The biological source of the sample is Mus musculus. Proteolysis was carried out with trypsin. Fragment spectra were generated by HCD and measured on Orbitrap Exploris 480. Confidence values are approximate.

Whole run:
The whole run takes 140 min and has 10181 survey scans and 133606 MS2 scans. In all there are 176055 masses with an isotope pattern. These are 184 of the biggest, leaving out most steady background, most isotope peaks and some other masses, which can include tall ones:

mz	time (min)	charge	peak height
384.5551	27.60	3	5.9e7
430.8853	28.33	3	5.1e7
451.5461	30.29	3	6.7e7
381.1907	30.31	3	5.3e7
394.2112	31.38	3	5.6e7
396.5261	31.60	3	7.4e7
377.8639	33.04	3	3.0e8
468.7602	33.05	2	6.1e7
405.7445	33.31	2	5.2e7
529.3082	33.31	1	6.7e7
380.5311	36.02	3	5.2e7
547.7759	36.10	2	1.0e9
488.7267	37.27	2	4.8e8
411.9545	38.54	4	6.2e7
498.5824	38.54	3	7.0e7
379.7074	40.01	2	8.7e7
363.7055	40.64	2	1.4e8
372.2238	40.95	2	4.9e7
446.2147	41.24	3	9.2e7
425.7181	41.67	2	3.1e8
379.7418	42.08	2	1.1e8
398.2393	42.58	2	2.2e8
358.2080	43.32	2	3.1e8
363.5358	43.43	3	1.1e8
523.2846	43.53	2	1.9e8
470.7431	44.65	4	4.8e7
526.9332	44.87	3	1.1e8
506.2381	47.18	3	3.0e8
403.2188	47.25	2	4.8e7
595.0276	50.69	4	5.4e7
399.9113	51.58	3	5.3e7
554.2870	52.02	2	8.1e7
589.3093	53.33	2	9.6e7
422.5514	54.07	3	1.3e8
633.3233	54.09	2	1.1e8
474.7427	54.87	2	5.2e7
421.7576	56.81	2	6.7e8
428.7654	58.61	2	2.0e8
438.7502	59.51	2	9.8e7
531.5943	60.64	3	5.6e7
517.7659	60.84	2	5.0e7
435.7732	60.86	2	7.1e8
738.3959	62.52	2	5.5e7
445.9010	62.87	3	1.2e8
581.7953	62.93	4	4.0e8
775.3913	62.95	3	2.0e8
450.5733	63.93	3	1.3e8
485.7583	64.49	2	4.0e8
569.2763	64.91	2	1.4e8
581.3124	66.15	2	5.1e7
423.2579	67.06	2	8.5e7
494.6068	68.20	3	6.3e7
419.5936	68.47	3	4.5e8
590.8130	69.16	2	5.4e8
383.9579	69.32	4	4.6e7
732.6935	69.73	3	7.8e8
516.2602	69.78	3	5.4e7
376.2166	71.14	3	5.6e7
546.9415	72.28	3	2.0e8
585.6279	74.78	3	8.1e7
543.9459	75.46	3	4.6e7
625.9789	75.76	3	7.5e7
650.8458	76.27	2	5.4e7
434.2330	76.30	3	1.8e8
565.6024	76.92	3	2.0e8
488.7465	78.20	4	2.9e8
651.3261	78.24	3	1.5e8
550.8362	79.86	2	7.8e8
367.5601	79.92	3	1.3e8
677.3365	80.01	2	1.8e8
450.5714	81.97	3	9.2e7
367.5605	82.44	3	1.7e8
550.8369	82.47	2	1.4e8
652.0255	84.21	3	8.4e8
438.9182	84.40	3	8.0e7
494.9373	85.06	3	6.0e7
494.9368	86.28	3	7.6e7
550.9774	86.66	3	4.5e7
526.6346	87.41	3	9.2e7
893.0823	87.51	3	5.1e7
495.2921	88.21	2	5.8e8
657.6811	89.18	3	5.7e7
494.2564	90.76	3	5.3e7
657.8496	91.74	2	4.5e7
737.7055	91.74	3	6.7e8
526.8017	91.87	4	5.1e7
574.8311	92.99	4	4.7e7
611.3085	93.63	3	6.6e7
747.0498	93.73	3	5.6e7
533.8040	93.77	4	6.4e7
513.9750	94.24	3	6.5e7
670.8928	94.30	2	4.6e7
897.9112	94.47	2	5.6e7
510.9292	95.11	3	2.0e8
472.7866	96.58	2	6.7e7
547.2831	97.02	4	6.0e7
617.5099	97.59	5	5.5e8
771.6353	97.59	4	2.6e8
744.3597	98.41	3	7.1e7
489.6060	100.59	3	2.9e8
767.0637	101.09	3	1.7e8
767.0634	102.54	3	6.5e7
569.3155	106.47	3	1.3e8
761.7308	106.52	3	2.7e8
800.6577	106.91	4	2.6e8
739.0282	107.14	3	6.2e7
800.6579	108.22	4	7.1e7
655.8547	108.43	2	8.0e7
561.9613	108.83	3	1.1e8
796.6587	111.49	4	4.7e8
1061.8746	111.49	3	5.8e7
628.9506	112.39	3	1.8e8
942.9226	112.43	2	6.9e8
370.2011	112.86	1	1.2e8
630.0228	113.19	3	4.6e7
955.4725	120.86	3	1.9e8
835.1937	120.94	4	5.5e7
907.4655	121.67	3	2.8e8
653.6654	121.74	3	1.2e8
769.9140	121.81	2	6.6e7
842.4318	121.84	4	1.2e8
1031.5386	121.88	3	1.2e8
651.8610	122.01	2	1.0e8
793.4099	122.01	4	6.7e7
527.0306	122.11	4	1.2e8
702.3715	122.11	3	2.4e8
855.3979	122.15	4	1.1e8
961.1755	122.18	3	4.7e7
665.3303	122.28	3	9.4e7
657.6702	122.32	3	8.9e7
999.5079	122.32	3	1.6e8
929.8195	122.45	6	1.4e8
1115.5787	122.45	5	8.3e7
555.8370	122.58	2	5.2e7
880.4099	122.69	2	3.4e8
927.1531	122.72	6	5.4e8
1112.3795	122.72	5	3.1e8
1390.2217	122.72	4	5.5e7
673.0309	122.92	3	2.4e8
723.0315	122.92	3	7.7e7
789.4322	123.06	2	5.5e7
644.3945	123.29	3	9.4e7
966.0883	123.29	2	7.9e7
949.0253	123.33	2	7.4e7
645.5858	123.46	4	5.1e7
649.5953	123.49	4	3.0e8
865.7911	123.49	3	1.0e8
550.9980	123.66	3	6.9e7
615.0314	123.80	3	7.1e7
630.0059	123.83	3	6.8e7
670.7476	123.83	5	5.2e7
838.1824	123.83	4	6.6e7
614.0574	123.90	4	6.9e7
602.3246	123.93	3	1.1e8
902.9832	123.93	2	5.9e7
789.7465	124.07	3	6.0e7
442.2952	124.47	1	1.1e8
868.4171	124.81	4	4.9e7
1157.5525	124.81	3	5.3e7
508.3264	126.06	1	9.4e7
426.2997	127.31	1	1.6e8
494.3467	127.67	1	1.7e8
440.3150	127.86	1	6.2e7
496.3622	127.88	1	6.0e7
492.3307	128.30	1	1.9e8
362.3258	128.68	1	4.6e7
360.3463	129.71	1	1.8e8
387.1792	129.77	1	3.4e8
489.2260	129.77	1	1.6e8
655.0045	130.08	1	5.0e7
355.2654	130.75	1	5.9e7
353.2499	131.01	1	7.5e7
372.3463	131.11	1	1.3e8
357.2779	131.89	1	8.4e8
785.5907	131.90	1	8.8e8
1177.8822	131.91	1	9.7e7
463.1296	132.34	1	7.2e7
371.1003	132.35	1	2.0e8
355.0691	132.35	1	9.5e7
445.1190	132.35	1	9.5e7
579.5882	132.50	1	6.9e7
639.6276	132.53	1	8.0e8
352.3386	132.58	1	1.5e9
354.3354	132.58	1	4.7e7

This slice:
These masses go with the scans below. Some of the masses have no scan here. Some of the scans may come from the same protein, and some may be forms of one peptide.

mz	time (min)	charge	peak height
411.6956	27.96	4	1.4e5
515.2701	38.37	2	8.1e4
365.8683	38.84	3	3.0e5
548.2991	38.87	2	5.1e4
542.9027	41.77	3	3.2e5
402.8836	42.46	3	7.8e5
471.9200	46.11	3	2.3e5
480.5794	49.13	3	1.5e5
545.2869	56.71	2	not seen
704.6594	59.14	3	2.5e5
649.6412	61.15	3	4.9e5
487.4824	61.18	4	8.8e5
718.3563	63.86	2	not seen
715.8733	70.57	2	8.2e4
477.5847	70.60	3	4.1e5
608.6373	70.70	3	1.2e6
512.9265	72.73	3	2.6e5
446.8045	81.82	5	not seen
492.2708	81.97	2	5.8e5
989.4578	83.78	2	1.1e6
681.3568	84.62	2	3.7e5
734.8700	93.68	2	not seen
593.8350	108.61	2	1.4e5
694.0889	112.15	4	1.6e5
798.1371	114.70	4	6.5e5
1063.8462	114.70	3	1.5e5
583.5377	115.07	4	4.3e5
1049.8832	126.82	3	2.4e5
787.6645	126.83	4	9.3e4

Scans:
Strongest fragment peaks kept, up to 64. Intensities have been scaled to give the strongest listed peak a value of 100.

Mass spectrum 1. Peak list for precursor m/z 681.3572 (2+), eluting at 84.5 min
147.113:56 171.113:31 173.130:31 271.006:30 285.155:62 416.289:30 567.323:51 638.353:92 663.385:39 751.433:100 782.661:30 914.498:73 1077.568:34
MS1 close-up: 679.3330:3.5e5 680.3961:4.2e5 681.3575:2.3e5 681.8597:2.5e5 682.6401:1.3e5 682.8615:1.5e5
Assigned peaks:
- 147.113: y1 +K
- 567.323: y5
- 638.353: y6 +A
- 751.433: y7 +I
- 914.498: y8 +Y
- 1077.568: y9 +Y
- 171.113: b2 +LG
- 285.155: b3 +N
Interpretation: LGNYYIAASYVK
Confidence in the match: 99%

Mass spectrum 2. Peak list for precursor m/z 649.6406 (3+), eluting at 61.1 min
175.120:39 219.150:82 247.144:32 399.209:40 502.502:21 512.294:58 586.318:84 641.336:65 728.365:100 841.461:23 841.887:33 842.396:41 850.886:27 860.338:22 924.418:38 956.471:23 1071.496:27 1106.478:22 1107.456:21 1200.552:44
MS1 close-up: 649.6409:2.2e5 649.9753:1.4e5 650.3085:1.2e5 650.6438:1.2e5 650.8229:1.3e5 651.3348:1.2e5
Assigned peaks:
- 175.120: y1 +R
- 399.209: y3 +SH
- 512.294: y4 +L
- 641.336: y5 +E
- 728.365: y6 +S
- 841.461: y7 +L
- 956.471: y8 +D
- 1071.496: y9 +D
- 1200.552: y10 +E
- 850.886: y14²⁺
- 924.418: y15²⁺ +F
- 247.144: b2 +VF
- 1106.478: b9
- 841.887: y14-H2O²⁺
- 219.150: a2
Interpretation: VFEENKEDDLSELSHR
Confidence in the match: 99%

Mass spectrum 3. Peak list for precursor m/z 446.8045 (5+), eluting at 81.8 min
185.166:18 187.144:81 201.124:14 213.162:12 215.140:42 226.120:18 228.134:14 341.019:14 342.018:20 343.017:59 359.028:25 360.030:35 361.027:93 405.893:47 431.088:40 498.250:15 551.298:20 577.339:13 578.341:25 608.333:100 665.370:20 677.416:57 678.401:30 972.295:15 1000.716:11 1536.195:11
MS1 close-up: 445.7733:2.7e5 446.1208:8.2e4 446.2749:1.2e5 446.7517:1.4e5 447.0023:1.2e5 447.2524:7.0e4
Assigned peaks: none
Interpretation: no confident match

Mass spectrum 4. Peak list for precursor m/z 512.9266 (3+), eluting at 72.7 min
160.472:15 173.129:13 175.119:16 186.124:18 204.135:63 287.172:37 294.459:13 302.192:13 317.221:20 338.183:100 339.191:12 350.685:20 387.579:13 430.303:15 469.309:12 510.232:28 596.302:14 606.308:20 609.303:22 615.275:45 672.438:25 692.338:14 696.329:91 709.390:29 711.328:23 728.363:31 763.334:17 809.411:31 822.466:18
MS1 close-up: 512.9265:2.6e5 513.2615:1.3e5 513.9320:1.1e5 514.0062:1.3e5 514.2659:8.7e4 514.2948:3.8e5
Assigned peaks:
- 175.119: y1 +R
- 338.183: y2 +Y
- 510.232: y4 +GD
- 609.303: y5 +V
- 696.329: y6 +S
- 809.411: y7 +L
- 615.275: b5
- 728.363: b6 +L
- 711.328: b6-NH3
Interpretation: DEKQNLLSVGDYR
Confidence in the match: 99%

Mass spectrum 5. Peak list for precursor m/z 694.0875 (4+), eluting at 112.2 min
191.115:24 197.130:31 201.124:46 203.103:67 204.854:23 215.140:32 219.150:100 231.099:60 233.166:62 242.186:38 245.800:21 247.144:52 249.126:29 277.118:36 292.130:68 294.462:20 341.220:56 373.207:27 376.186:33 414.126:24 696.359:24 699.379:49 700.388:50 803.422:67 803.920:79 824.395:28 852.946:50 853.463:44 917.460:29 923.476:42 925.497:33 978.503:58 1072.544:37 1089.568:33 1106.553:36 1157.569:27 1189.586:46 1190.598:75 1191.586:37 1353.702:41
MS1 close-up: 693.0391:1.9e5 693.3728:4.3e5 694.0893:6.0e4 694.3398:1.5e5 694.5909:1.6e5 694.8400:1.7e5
Assigned peaks:
- 373.207: y3 +PEK
- 696.359: y5 +WH
- 824.395: y6 +Q
- 923.476: y7 +V
- 1157.569: y9 +YA
- 1353.702: y11 +PV
- 231.099: b2 +TE
- 1189.586: y20-H2O²⁺
- 203.103: a2
Interpretation: TEFISSMEGFKYPVYAVQWHPEK
Confidence in the match: 90%

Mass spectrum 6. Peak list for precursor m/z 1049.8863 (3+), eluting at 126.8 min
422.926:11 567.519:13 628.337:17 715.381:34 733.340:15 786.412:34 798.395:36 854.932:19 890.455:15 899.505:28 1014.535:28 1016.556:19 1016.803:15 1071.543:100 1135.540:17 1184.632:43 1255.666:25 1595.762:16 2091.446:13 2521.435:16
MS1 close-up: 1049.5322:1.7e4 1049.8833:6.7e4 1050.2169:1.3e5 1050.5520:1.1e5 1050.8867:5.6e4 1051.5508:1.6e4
Assigned peaks:
- 628.337: y6
- 715.381: y7 +S
- 786.412: y8 +A
- 899.505: y9 +L
- 1014.535: y10 +D
- 1071.543: y11 +G
- 1184.632: y12 +I
- 1255.666: y13 +A
- 1135.540: b9
- 1595.762: b13
- 798.395: b13²⁺
- 854.932: b14²⁺ +I
- 890.455: b15²⁺ +A
- 733.340: b12-NH3²⁺
Interpretation: FFFQMSHPIPSYLIALAIGDLASAEVGPR
Confidence in the match: 90%

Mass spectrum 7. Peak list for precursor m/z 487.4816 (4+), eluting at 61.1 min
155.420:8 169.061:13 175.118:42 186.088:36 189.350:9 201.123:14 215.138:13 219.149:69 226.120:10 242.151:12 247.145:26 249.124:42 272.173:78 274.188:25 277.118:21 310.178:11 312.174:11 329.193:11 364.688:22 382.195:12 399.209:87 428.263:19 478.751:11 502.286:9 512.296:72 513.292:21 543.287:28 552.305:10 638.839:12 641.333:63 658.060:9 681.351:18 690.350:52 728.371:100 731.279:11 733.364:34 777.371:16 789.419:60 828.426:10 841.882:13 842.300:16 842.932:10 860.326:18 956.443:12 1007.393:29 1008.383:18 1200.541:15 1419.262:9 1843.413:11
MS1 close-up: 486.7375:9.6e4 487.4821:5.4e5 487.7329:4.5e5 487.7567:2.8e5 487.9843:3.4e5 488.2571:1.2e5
Same neutral mass as scan 2, in a different charge state and at about the same time. Shared peaks include scan 2's b2, y1, y3, y4, y5, y6 and y10.
Assigned peaks:
- 175.118: y1 +R
- 312.174: y2 +H
- 399.209: y3 +S
- 512.296: y4 +L
- 641.333: y5 +E
- 728.371: y6 +S
- 364.688: y6²⁺
- 478.751: y8²⁺ +DL
- 1200.541: y10 +ED
- 247.145: b2 +VF
- 777.371: y13-H2O²⁺
- 841.882: y14-H2O²⁺
- 219.149: a2
- 201.123: LS internal
- 249.124: FE-CO internal
- 277.118: FE internal
Interpretation: VFEENKEDDLSELSHR
Confidence in the match: 99%

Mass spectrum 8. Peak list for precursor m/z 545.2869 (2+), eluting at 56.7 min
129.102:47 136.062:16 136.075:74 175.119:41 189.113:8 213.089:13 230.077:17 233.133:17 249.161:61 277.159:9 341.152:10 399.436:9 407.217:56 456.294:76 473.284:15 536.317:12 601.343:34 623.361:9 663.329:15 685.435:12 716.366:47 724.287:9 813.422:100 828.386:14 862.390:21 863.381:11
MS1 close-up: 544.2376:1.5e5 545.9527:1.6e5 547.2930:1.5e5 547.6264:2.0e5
Assigned peaks:
- 175.119: y1 +R
- 473.284: y4 +NAL
- 601.343: y5 +Q
- 716.366: y6 +D
- 813.422: y7 +P
- 407.217: y7²⁺
- 277.159: b2 +YL
- 249.161: a2
- 213.089: PD internal
- 136.075: Y immonium
Interpretation: YLPDQNALR
Confidence in the match: 99%

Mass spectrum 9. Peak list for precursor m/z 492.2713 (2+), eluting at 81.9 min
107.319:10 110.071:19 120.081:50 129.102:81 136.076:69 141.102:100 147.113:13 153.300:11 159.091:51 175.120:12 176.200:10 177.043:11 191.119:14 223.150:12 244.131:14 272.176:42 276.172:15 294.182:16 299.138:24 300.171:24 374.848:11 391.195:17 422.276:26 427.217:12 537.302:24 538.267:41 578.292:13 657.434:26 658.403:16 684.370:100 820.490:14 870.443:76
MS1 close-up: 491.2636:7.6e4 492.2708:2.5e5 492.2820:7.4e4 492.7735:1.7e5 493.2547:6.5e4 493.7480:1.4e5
Assigned peaks:
- 147.113: y1 +K
- 294.182: y2 +F
- 422.276: y3 +K
- 537.302: y4 +D
- 684.370: y5 +F
- 870.443: y6 +W
- 300.171: b2 +IW
- 129.102: y1-H2O
- 276.172: y2-H2O
- 427.217: y6-NH3²⁺
- 272.176: a2
- 244.131: DK internal
- 391.195: FDK internal
- 538.267: FDKF internal
- 120.081: F immonium
- 159.091: W immonium
Interpretation: IWFDKFK
Confidence in the match: 99%

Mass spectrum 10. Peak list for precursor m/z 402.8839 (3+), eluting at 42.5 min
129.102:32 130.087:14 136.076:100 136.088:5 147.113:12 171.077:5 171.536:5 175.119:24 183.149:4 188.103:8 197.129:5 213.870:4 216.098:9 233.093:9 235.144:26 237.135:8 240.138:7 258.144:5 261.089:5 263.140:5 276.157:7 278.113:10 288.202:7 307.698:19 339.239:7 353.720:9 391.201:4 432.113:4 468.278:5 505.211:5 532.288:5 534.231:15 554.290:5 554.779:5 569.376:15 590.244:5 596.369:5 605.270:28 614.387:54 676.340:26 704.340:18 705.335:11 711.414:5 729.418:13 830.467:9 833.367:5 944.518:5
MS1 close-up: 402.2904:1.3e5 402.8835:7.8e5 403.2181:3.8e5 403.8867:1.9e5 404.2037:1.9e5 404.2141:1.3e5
Assigned peaks:
- 147.113: y1 +K
- 276.157: y2 +E
- 614.387: y5 +PLK
- 307.698: y5²⁺
- 729.418: y6 +D
- 830.467: y7 +T
- 944.518: y8 +N
- 554.290: y9²⁺ +Y
- 263.140: b2 +VY
- 129.102: y1-H2O
- 130.087: y1-NH3
- 258.144: y2-H2O
- 711.414: y6-H2O
- 235.144: a2
- 188.103: NT-CO internal
- 216.098: NT internal
- 278.113: YN internal
- 339.239: PLK internal
- 136.076: Y immonium
Interpretation: VYNTDPLKEK
Confidence in the match: 99%

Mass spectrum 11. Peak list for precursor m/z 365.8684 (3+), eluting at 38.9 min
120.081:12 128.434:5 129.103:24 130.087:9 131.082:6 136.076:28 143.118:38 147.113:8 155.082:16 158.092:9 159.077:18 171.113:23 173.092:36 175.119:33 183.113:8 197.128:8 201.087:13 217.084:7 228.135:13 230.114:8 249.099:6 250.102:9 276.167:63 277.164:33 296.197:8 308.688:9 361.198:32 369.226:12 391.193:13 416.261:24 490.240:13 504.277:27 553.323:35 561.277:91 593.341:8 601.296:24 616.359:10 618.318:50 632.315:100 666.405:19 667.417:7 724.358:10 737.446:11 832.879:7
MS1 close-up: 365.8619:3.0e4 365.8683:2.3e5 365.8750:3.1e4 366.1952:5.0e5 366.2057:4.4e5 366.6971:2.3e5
Assigned peaks:
- 175.119: y1 +R
- 416.261: y4 +AGL
- 553.323: y5 +H
- 277.164: y5²⁺
- 666.405: y6 +L
- 737.446: y7 +A
- 369.226: y7²⁺
- 201.087: b2 +AE
- 158.092: y1-NH3
- 173.092: a2
- 230.114: SAA internal
Interpretation: AESAALHAGLR
Confidence in the match: 99%

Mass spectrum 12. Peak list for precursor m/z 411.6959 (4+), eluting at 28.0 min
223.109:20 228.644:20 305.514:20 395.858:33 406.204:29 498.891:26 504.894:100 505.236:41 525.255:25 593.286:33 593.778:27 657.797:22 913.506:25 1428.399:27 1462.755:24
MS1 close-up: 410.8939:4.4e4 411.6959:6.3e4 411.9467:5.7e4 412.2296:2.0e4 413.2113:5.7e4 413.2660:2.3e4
Assigned peaks:
- 406.204: y4
- 593.286: y10²⁺
- 395.858: y10³⁺
- 657.797: y11²⁺ +E
Interpretation: LESEHERDLEGSSR
Confidence in the match: 60%
Not ruled out: something unlisted - 40%

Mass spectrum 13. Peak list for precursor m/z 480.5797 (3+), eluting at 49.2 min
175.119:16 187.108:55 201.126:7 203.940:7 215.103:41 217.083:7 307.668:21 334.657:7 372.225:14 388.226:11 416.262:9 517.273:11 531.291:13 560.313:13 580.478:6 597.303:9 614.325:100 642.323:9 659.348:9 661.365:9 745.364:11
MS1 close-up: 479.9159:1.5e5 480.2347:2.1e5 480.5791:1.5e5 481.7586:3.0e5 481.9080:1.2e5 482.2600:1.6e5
Assigned peaks:
- 175.119: y1 +R
- 416.262: y3 +LQ
- 531.291: y4 +D
- 659.348: y5 +Q
- 334.657: b6²⁺
- 642.323: y5-NH3
Interpretation: SQVHSELQDLQR
Confidence in the match: 90%

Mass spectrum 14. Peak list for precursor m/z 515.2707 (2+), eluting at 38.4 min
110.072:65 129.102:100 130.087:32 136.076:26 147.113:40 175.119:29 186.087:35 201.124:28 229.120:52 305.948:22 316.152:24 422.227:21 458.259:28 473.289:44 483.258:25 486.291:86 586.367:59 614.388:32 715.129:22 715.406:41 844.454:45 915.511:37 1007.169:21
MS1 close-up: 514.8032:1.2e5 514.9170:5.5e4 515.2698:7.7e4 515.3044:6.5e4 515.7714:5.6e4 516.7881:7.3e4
Assigned peaks:
- 175.119: y1 +R
- 586.367: y5
- 715.406: y6 +E
- 844.454: y7 +E
- 186.087: b2 +AN
Interpretation: ANEEIAQVR
Confidence in the match: 99%

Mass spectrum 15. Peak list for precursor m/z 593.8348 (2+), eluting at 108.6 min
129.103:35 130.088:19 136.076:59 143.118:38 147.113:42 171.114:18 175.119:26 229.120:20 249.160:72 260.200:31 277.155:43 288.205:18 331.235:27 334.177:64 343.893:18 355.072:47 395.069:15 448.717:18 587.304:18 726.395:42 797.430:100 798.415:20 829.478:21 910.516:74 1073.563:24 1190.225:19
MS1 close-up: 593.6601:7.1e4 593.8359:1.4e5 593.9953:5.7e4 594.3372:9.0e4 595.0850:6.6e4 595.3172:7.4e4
Assigned peaks:
- 175.119: y1 +R
- 288.205: y2 +L
- 726.395: y5 +YQF
- 797.430: y6 +A
- 910.516: y7 +I
- 277.155: b2 +LY
- 249.160: a2
- 136.076: Y immonium
Interpretation: LYIAYQFLR
Confidence in the match: 99%

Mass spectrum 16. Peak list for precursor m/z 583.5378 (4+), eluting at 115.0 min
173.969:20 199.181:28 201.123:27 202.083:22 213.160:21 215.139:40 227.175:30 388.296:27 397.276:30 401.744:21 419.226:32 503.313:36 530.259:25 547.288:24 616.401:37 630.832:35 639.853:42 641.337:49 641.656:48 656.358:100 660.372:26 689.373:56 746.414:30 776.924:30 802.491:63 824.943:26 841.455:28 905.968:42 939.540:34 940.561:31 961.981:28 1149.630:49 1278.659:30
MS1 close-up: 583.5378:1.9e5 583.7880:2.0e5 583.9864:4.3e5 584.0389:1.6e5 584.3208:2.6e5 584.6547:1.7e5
Assigned peaks:
- 419.226: y4
- 547.288: y5 +Q
- 660.372: y6 +L
- 1149.630: y10
- 776.924: y13²⁺ +FQK
- 841.455: y14²⁺ +E
- 905.968: y15²⁺ +E
- 530.259: y5-NH3
- 202.083: a2
Interpretation: NDYQEEFQKVKDFLQSQGK
Confidence in the match: 90%

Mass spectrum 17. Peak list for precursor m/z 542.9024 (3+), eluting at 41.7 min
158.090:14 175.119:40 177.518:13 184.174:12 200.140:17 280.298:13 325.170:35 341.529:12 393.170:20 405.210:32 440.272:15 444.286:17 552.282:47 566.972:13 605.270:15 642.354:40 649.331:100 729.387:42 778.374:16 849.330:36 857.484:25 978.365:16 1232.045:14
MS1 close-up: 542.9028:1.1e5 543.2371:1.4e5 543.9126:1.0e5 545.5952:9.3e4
Assigned peaks:
- 175.119: y1 +R
- 405.210: y3 +TE
- 552.282: y4 +F
- 649.331: y5 +P
- 325.170: y5²⁺
- 778.374: y6 +E
- 200.140: b2 +KA
- 605.270: b5 +EEM[Oxidation]
- 849.330: b7 +ED
- 978.365: b8 +E
- 158.090: y1-NH3
Interpretation: KAEEM[Oxidation]EDEPFTER
Confidence in the match: 99%

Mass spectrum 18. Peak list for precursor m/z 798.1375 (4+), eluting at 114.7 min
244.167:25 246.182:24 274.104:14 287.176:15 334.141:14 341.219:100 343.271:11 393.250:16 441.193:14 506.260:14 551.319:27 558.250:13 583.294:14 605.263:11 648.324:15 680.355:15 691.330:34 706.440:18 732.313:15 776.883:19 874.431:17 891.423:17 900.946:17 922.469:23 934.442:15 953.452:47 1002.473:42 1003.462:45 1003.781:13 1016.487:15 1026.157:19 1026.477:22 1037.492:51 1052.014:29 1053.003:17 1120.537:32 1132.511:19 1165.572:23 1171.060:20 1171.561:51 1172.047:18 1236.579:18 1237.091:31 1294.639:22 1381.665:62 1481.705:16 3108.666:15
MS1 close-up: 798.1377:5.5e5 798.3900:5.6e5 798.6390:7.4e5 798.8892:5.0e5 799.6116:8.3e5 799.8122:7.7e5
Assigned peaks:
- 246.182: y2 +VK
- 393.250: y3 +F
- 551.319: y5 +GT
- 680.355: y6 +E
- 922.469: y8 +NQ
- 1037.492: y9 +D
- 1165.572: y10 +K
- 583.294: y10²⁺
- 1294.639: y11 +E
- 1381.665: y12 +S
- 691.330: y12²⁺
- 1016.487: y18²⁺
- 1052.014: y19²⁺ +A
- 1120.537: y20²⁺ +H
- 1171.060: y21²⁺ +T
- 1236.579: y22²⁺ +M
- 891.423: y24³⁺ +SL
- 934.442: y25³⁺ +E
- 953.452: y26³⁺ +G
- 1002.473: y27³⁺ +F
- 1026.157: y28³⁺ +A
- 274.104: GES internal
- 334.141: FGE internal
- 441.193: MTHA internal
- 1171.561: y21²⁺+i
- 1237.091: y22²⁺+i
Interpretation: LAFGESLMTHAMTFTAVSEKDNQEGTFVK
Confidence in the match: 99%

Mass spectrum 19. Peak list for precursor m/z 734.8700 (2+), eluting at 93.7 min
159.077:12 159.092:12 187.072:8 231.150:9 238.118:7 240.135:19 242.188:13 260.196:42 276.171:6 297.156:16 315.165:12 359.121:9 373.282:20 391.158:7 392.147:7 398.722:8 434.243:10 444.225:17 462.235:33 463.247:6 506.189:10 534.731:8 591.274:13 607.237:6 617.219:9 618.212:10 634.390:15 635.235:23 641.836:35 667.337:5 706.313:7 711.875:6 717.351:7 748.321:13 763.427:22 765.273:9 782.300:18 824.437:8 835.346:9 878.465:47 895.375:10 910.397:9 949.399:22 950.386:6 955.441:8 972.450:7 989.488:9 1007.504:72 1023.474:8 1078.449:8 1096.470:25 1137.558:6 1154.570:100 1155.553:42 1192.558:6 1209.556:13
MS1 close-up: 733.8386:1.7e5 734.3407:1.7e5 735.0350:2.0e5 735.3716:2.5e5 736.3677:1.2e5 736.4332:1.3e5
Assigned peaks:
- 260.196: y2 +LK
- 373.282: y3 +I
- 634.390: y5 +NF
- 763.427: y6 +E
- 878.465: y7 +D
- 1007.504: y8 +E
- 1154.570: y9 +F
- 641.836: y10²⁺ +K
- 187.072: b2 +GE
- 315.165: b3 +K
- 462.235: b4 +F
- 591.274: b5 +E
- 706.313: b6 +D
- 835.346: b7 +E
- 949.399: b8 +N
- 1096.470: b9 +F
- 1209.556: b10 +I
- 242.188: y2-H2O
- 989.488: y8-H2O
- 1137.558: y9-NH3
- 297.156: b3-H2O
- 444.225: b4-H2O
- 1078.449: b9-H2O
- 159.077: a2
- 434.243: a4
- 276.171: KF internal
- 359.121: DEN internal
- 391.158: ENF internal
- 392.147: FED internal
- 506.189: DENF internal
Interpretation: GEKFEDENFILK
Confidence in the match: 99%

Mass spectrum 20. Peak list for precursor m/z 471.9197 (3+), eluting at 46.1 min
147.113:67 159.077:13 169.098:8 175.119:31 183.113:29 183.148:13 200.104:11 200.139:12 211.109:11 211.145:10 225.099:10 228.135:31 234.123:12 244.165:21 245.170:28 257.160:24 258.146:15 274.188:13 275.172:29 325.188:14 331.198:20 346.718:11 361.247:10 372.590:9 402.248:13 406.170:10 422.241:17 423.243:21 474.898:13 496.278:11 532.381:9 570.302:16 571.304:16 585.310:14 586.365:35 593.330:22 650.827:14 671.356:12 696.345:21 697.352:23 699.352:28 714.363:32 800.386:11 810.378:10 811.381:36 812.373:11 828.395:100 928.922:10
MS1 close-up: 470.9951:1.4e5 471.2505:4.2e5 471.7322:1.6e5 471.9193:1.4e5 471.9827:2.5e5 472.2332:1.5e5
Relative to scan 14, this peptide measures about 384.21 Da heavier. Shared peaks include that scan's y1 and y5. Shifted by that mass: that scan's b2 to 570.302 (b5 here).
Assigned peaks:
- 175.119: y1 +R
- 274.188: y2 +V
- 402.248: y3 +Q
- 586.365: y5 +IA
- 593.330: y10²⁺
- 650.827: y11²⁺ +D
- 570.302: b5
- 699.352: b6 +E
- 828.395: b7 +E
- 257.160: y2-NH3
- 211.109: b2-H2O
- 810.378: b7-H2O
Interpretation: LDRANEEIAQVR
Confidence in the match: 99%

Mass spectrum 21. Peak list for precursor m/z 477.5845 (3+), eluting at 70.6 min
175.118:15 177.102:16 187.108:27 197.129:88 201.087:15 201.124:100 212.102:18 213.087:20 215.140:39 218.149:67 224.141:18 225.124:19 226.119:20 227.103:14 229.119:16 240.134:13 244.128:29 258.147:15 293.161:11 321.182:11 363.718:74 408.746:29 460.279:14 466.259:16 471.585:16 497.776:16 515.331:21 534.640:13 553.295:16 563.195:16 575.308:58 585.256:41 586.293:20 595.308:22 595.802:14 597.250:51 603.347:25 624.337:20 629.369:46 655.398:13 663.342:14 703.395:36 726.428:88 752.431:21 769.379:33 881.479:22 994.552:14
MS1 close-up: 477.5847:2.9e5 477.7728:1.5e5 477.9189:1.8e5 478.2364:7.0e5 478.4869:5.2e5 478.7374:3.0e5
Assigned peaks:
- 218.149: y2 +AK
- 460.279: y4 +LE
- 575.308: y5 +D
- 703.395: y6 +K
- 408.746: y7²⁺ +I
- 466.259: y8²⁺ +D
- 595.308: y10²⁺ +EE
- 201.124: y2-NH3
- 586.293: y10-H2O²⁺
- 224.141: b2-H2O
- 225.124: b2-NH3
- 597.250: b5-H2O
- 471.585: precursor-H2O³⁺
Interpretation: QLEEDIKDLEAK
Confidence in the match: 99%

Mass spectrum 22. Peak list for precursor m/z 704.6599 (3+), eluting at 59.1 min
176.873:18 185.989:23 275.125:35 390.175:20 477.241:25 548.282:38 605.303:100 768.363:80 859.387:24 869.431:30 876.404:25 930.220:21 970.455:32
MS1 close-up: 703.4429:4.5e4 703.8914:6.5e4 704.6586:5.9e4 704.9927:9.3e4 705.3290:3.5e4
Assigned peaks:
- 477.241: y5
- 548.282: y6 +A
- 605.303: y7 +G
- 768.363: y8 +Y
- 970.455: y10 +TT
- 876.404: y17²⁺
- 859.387: b8
Interpretation: GSESSKPWPDATTYGAGSASR
Confidence in the match: 90%

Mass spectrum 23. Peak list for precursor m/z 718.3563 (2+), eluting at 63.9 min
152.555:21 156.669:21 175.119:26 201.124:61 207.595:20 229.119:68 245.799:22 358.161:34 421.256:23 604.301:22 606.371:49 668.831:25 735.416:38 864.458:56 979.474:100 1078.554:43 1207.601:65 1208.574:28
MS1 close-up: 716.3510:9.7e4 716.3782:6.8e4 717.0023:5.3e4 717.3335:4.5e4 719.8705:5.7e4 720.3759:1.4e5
Assigned peaks:
- 175.119: y1 +R
- 421.256: y3 +FV
- 606.371: y5 +GK
- 735.416: y6 +E
- 864.458: y7 +E
- 1078.554: y9 +VD
- 1207.601: y10 +E
- 604.301: y10²⁺
- 229.119: b2 +VE
- 358.161: b3 +E
- 201.124: a2
Interpretation: VEEVDEEGKFVR
Confidence in the match: 99%

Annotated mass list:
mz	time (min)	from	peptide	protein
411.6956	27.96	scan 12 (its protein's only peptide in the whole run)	LESEHERDLEGSSR (uncertain)	Zc3h13, if the peptide is right (rests on one peptide)
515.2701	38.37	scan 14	ANEEIAQVR	Tacc1
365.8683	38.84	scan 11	AESAALHAGLR	Tacc1
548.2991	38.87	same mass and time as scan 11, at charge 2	AESAALHAGLR	Tacc1
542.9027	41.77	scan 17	KAEEM[Oxidation]EDEPFTER	Thrap3
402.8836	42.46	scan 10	VYNTDPLKEK	Wdr45b
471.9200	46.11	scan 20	LDRANEEIAQVR	Tacc1
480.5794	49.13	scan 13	SQVHSELQDLQR	Cep250
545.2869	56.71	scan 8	YLPDQNALR	Diaph2
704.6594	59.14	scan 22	GSESSKPWPDATTYGAGSASR	Thrap3
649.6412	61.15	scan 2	VFEENKEDDLSELSHR	Diaph2
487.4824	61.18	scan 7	VFEENKEDDLSELSHR	Diaph2
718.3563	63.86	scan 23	VEEVDEEGKFVR	Lmna
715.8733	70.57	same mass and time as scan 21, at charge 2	QLEEDIKDLEAK	Mtmr6
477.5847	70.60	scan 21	QLEEDIKDLEAK	Mtmr6
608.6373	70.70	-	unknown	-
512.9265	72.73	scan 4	DEKQNLLSVGDYR	Smarca5
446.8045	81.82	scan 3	unknown	-
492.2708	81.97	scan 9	IWFDKFK	Eef1d
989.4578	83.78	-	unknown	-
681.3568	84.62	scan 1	LGNYYIAASYVK	Ggh
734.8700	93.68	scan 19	GEKFEDENFILK	Ppia
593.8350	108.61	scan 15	LYIAYQFLR	Smc2
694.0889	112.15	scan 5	TEFISSMEGFKYPVYAVQWHPEK	Ggh
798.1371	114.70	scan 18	LAFGESLMTHAMTFTAVSEKDNQEGTFVK	Blmh
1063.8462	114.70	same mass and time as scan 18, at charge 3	LAFGESLMTHAMTFTAVSEKDNQEGTFVK	Blmh
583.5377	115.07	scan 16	NDYQEEFQKVKDFLQSQGK	Rnpep
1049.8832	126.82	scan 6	FFFQMSHPIPSYLIALAIGDLASAEVGPR	Rnpep
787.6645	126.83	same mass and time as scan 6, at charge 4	FFFQMSHPIPSYLIALAIGDLASAEVGPR	Rnpep

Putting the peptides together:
- Scans 1 and 5: 2 peptides of Gamma-glutamyl hydrolase (Ggh, Q9Z0L8). These scans cover residues 50-61 and 224-246 of its 317 residues.
- Scans 2, 7 and 8: 2 peptides of Protein diaphanous homolog 2 (Diaph2, O70566). These scans cover residues 378-393 and 751-759 of its 1098 residues.
- Scans 6 and 16: 2 peptides of Aminopeptidase B (Rnpep, Q8VCT3). These scans cover residues 218-246 and 582-600 of its 650 residues.
- Scans 11, 14 and 20: 3 peptides of Transforming acidic coiled-coil-containing protein 1 (Tacc1, Q6Y685). These scans cover residues 710-721 and 726-736 of its 774 residues.
- Scans 17 and 22: 2 peptides of Thyroid hormone receptor-associated protein 3 (Thrap3, Q569Z6). These scans cover residues 216-236 and 481-493 of its 951 residues.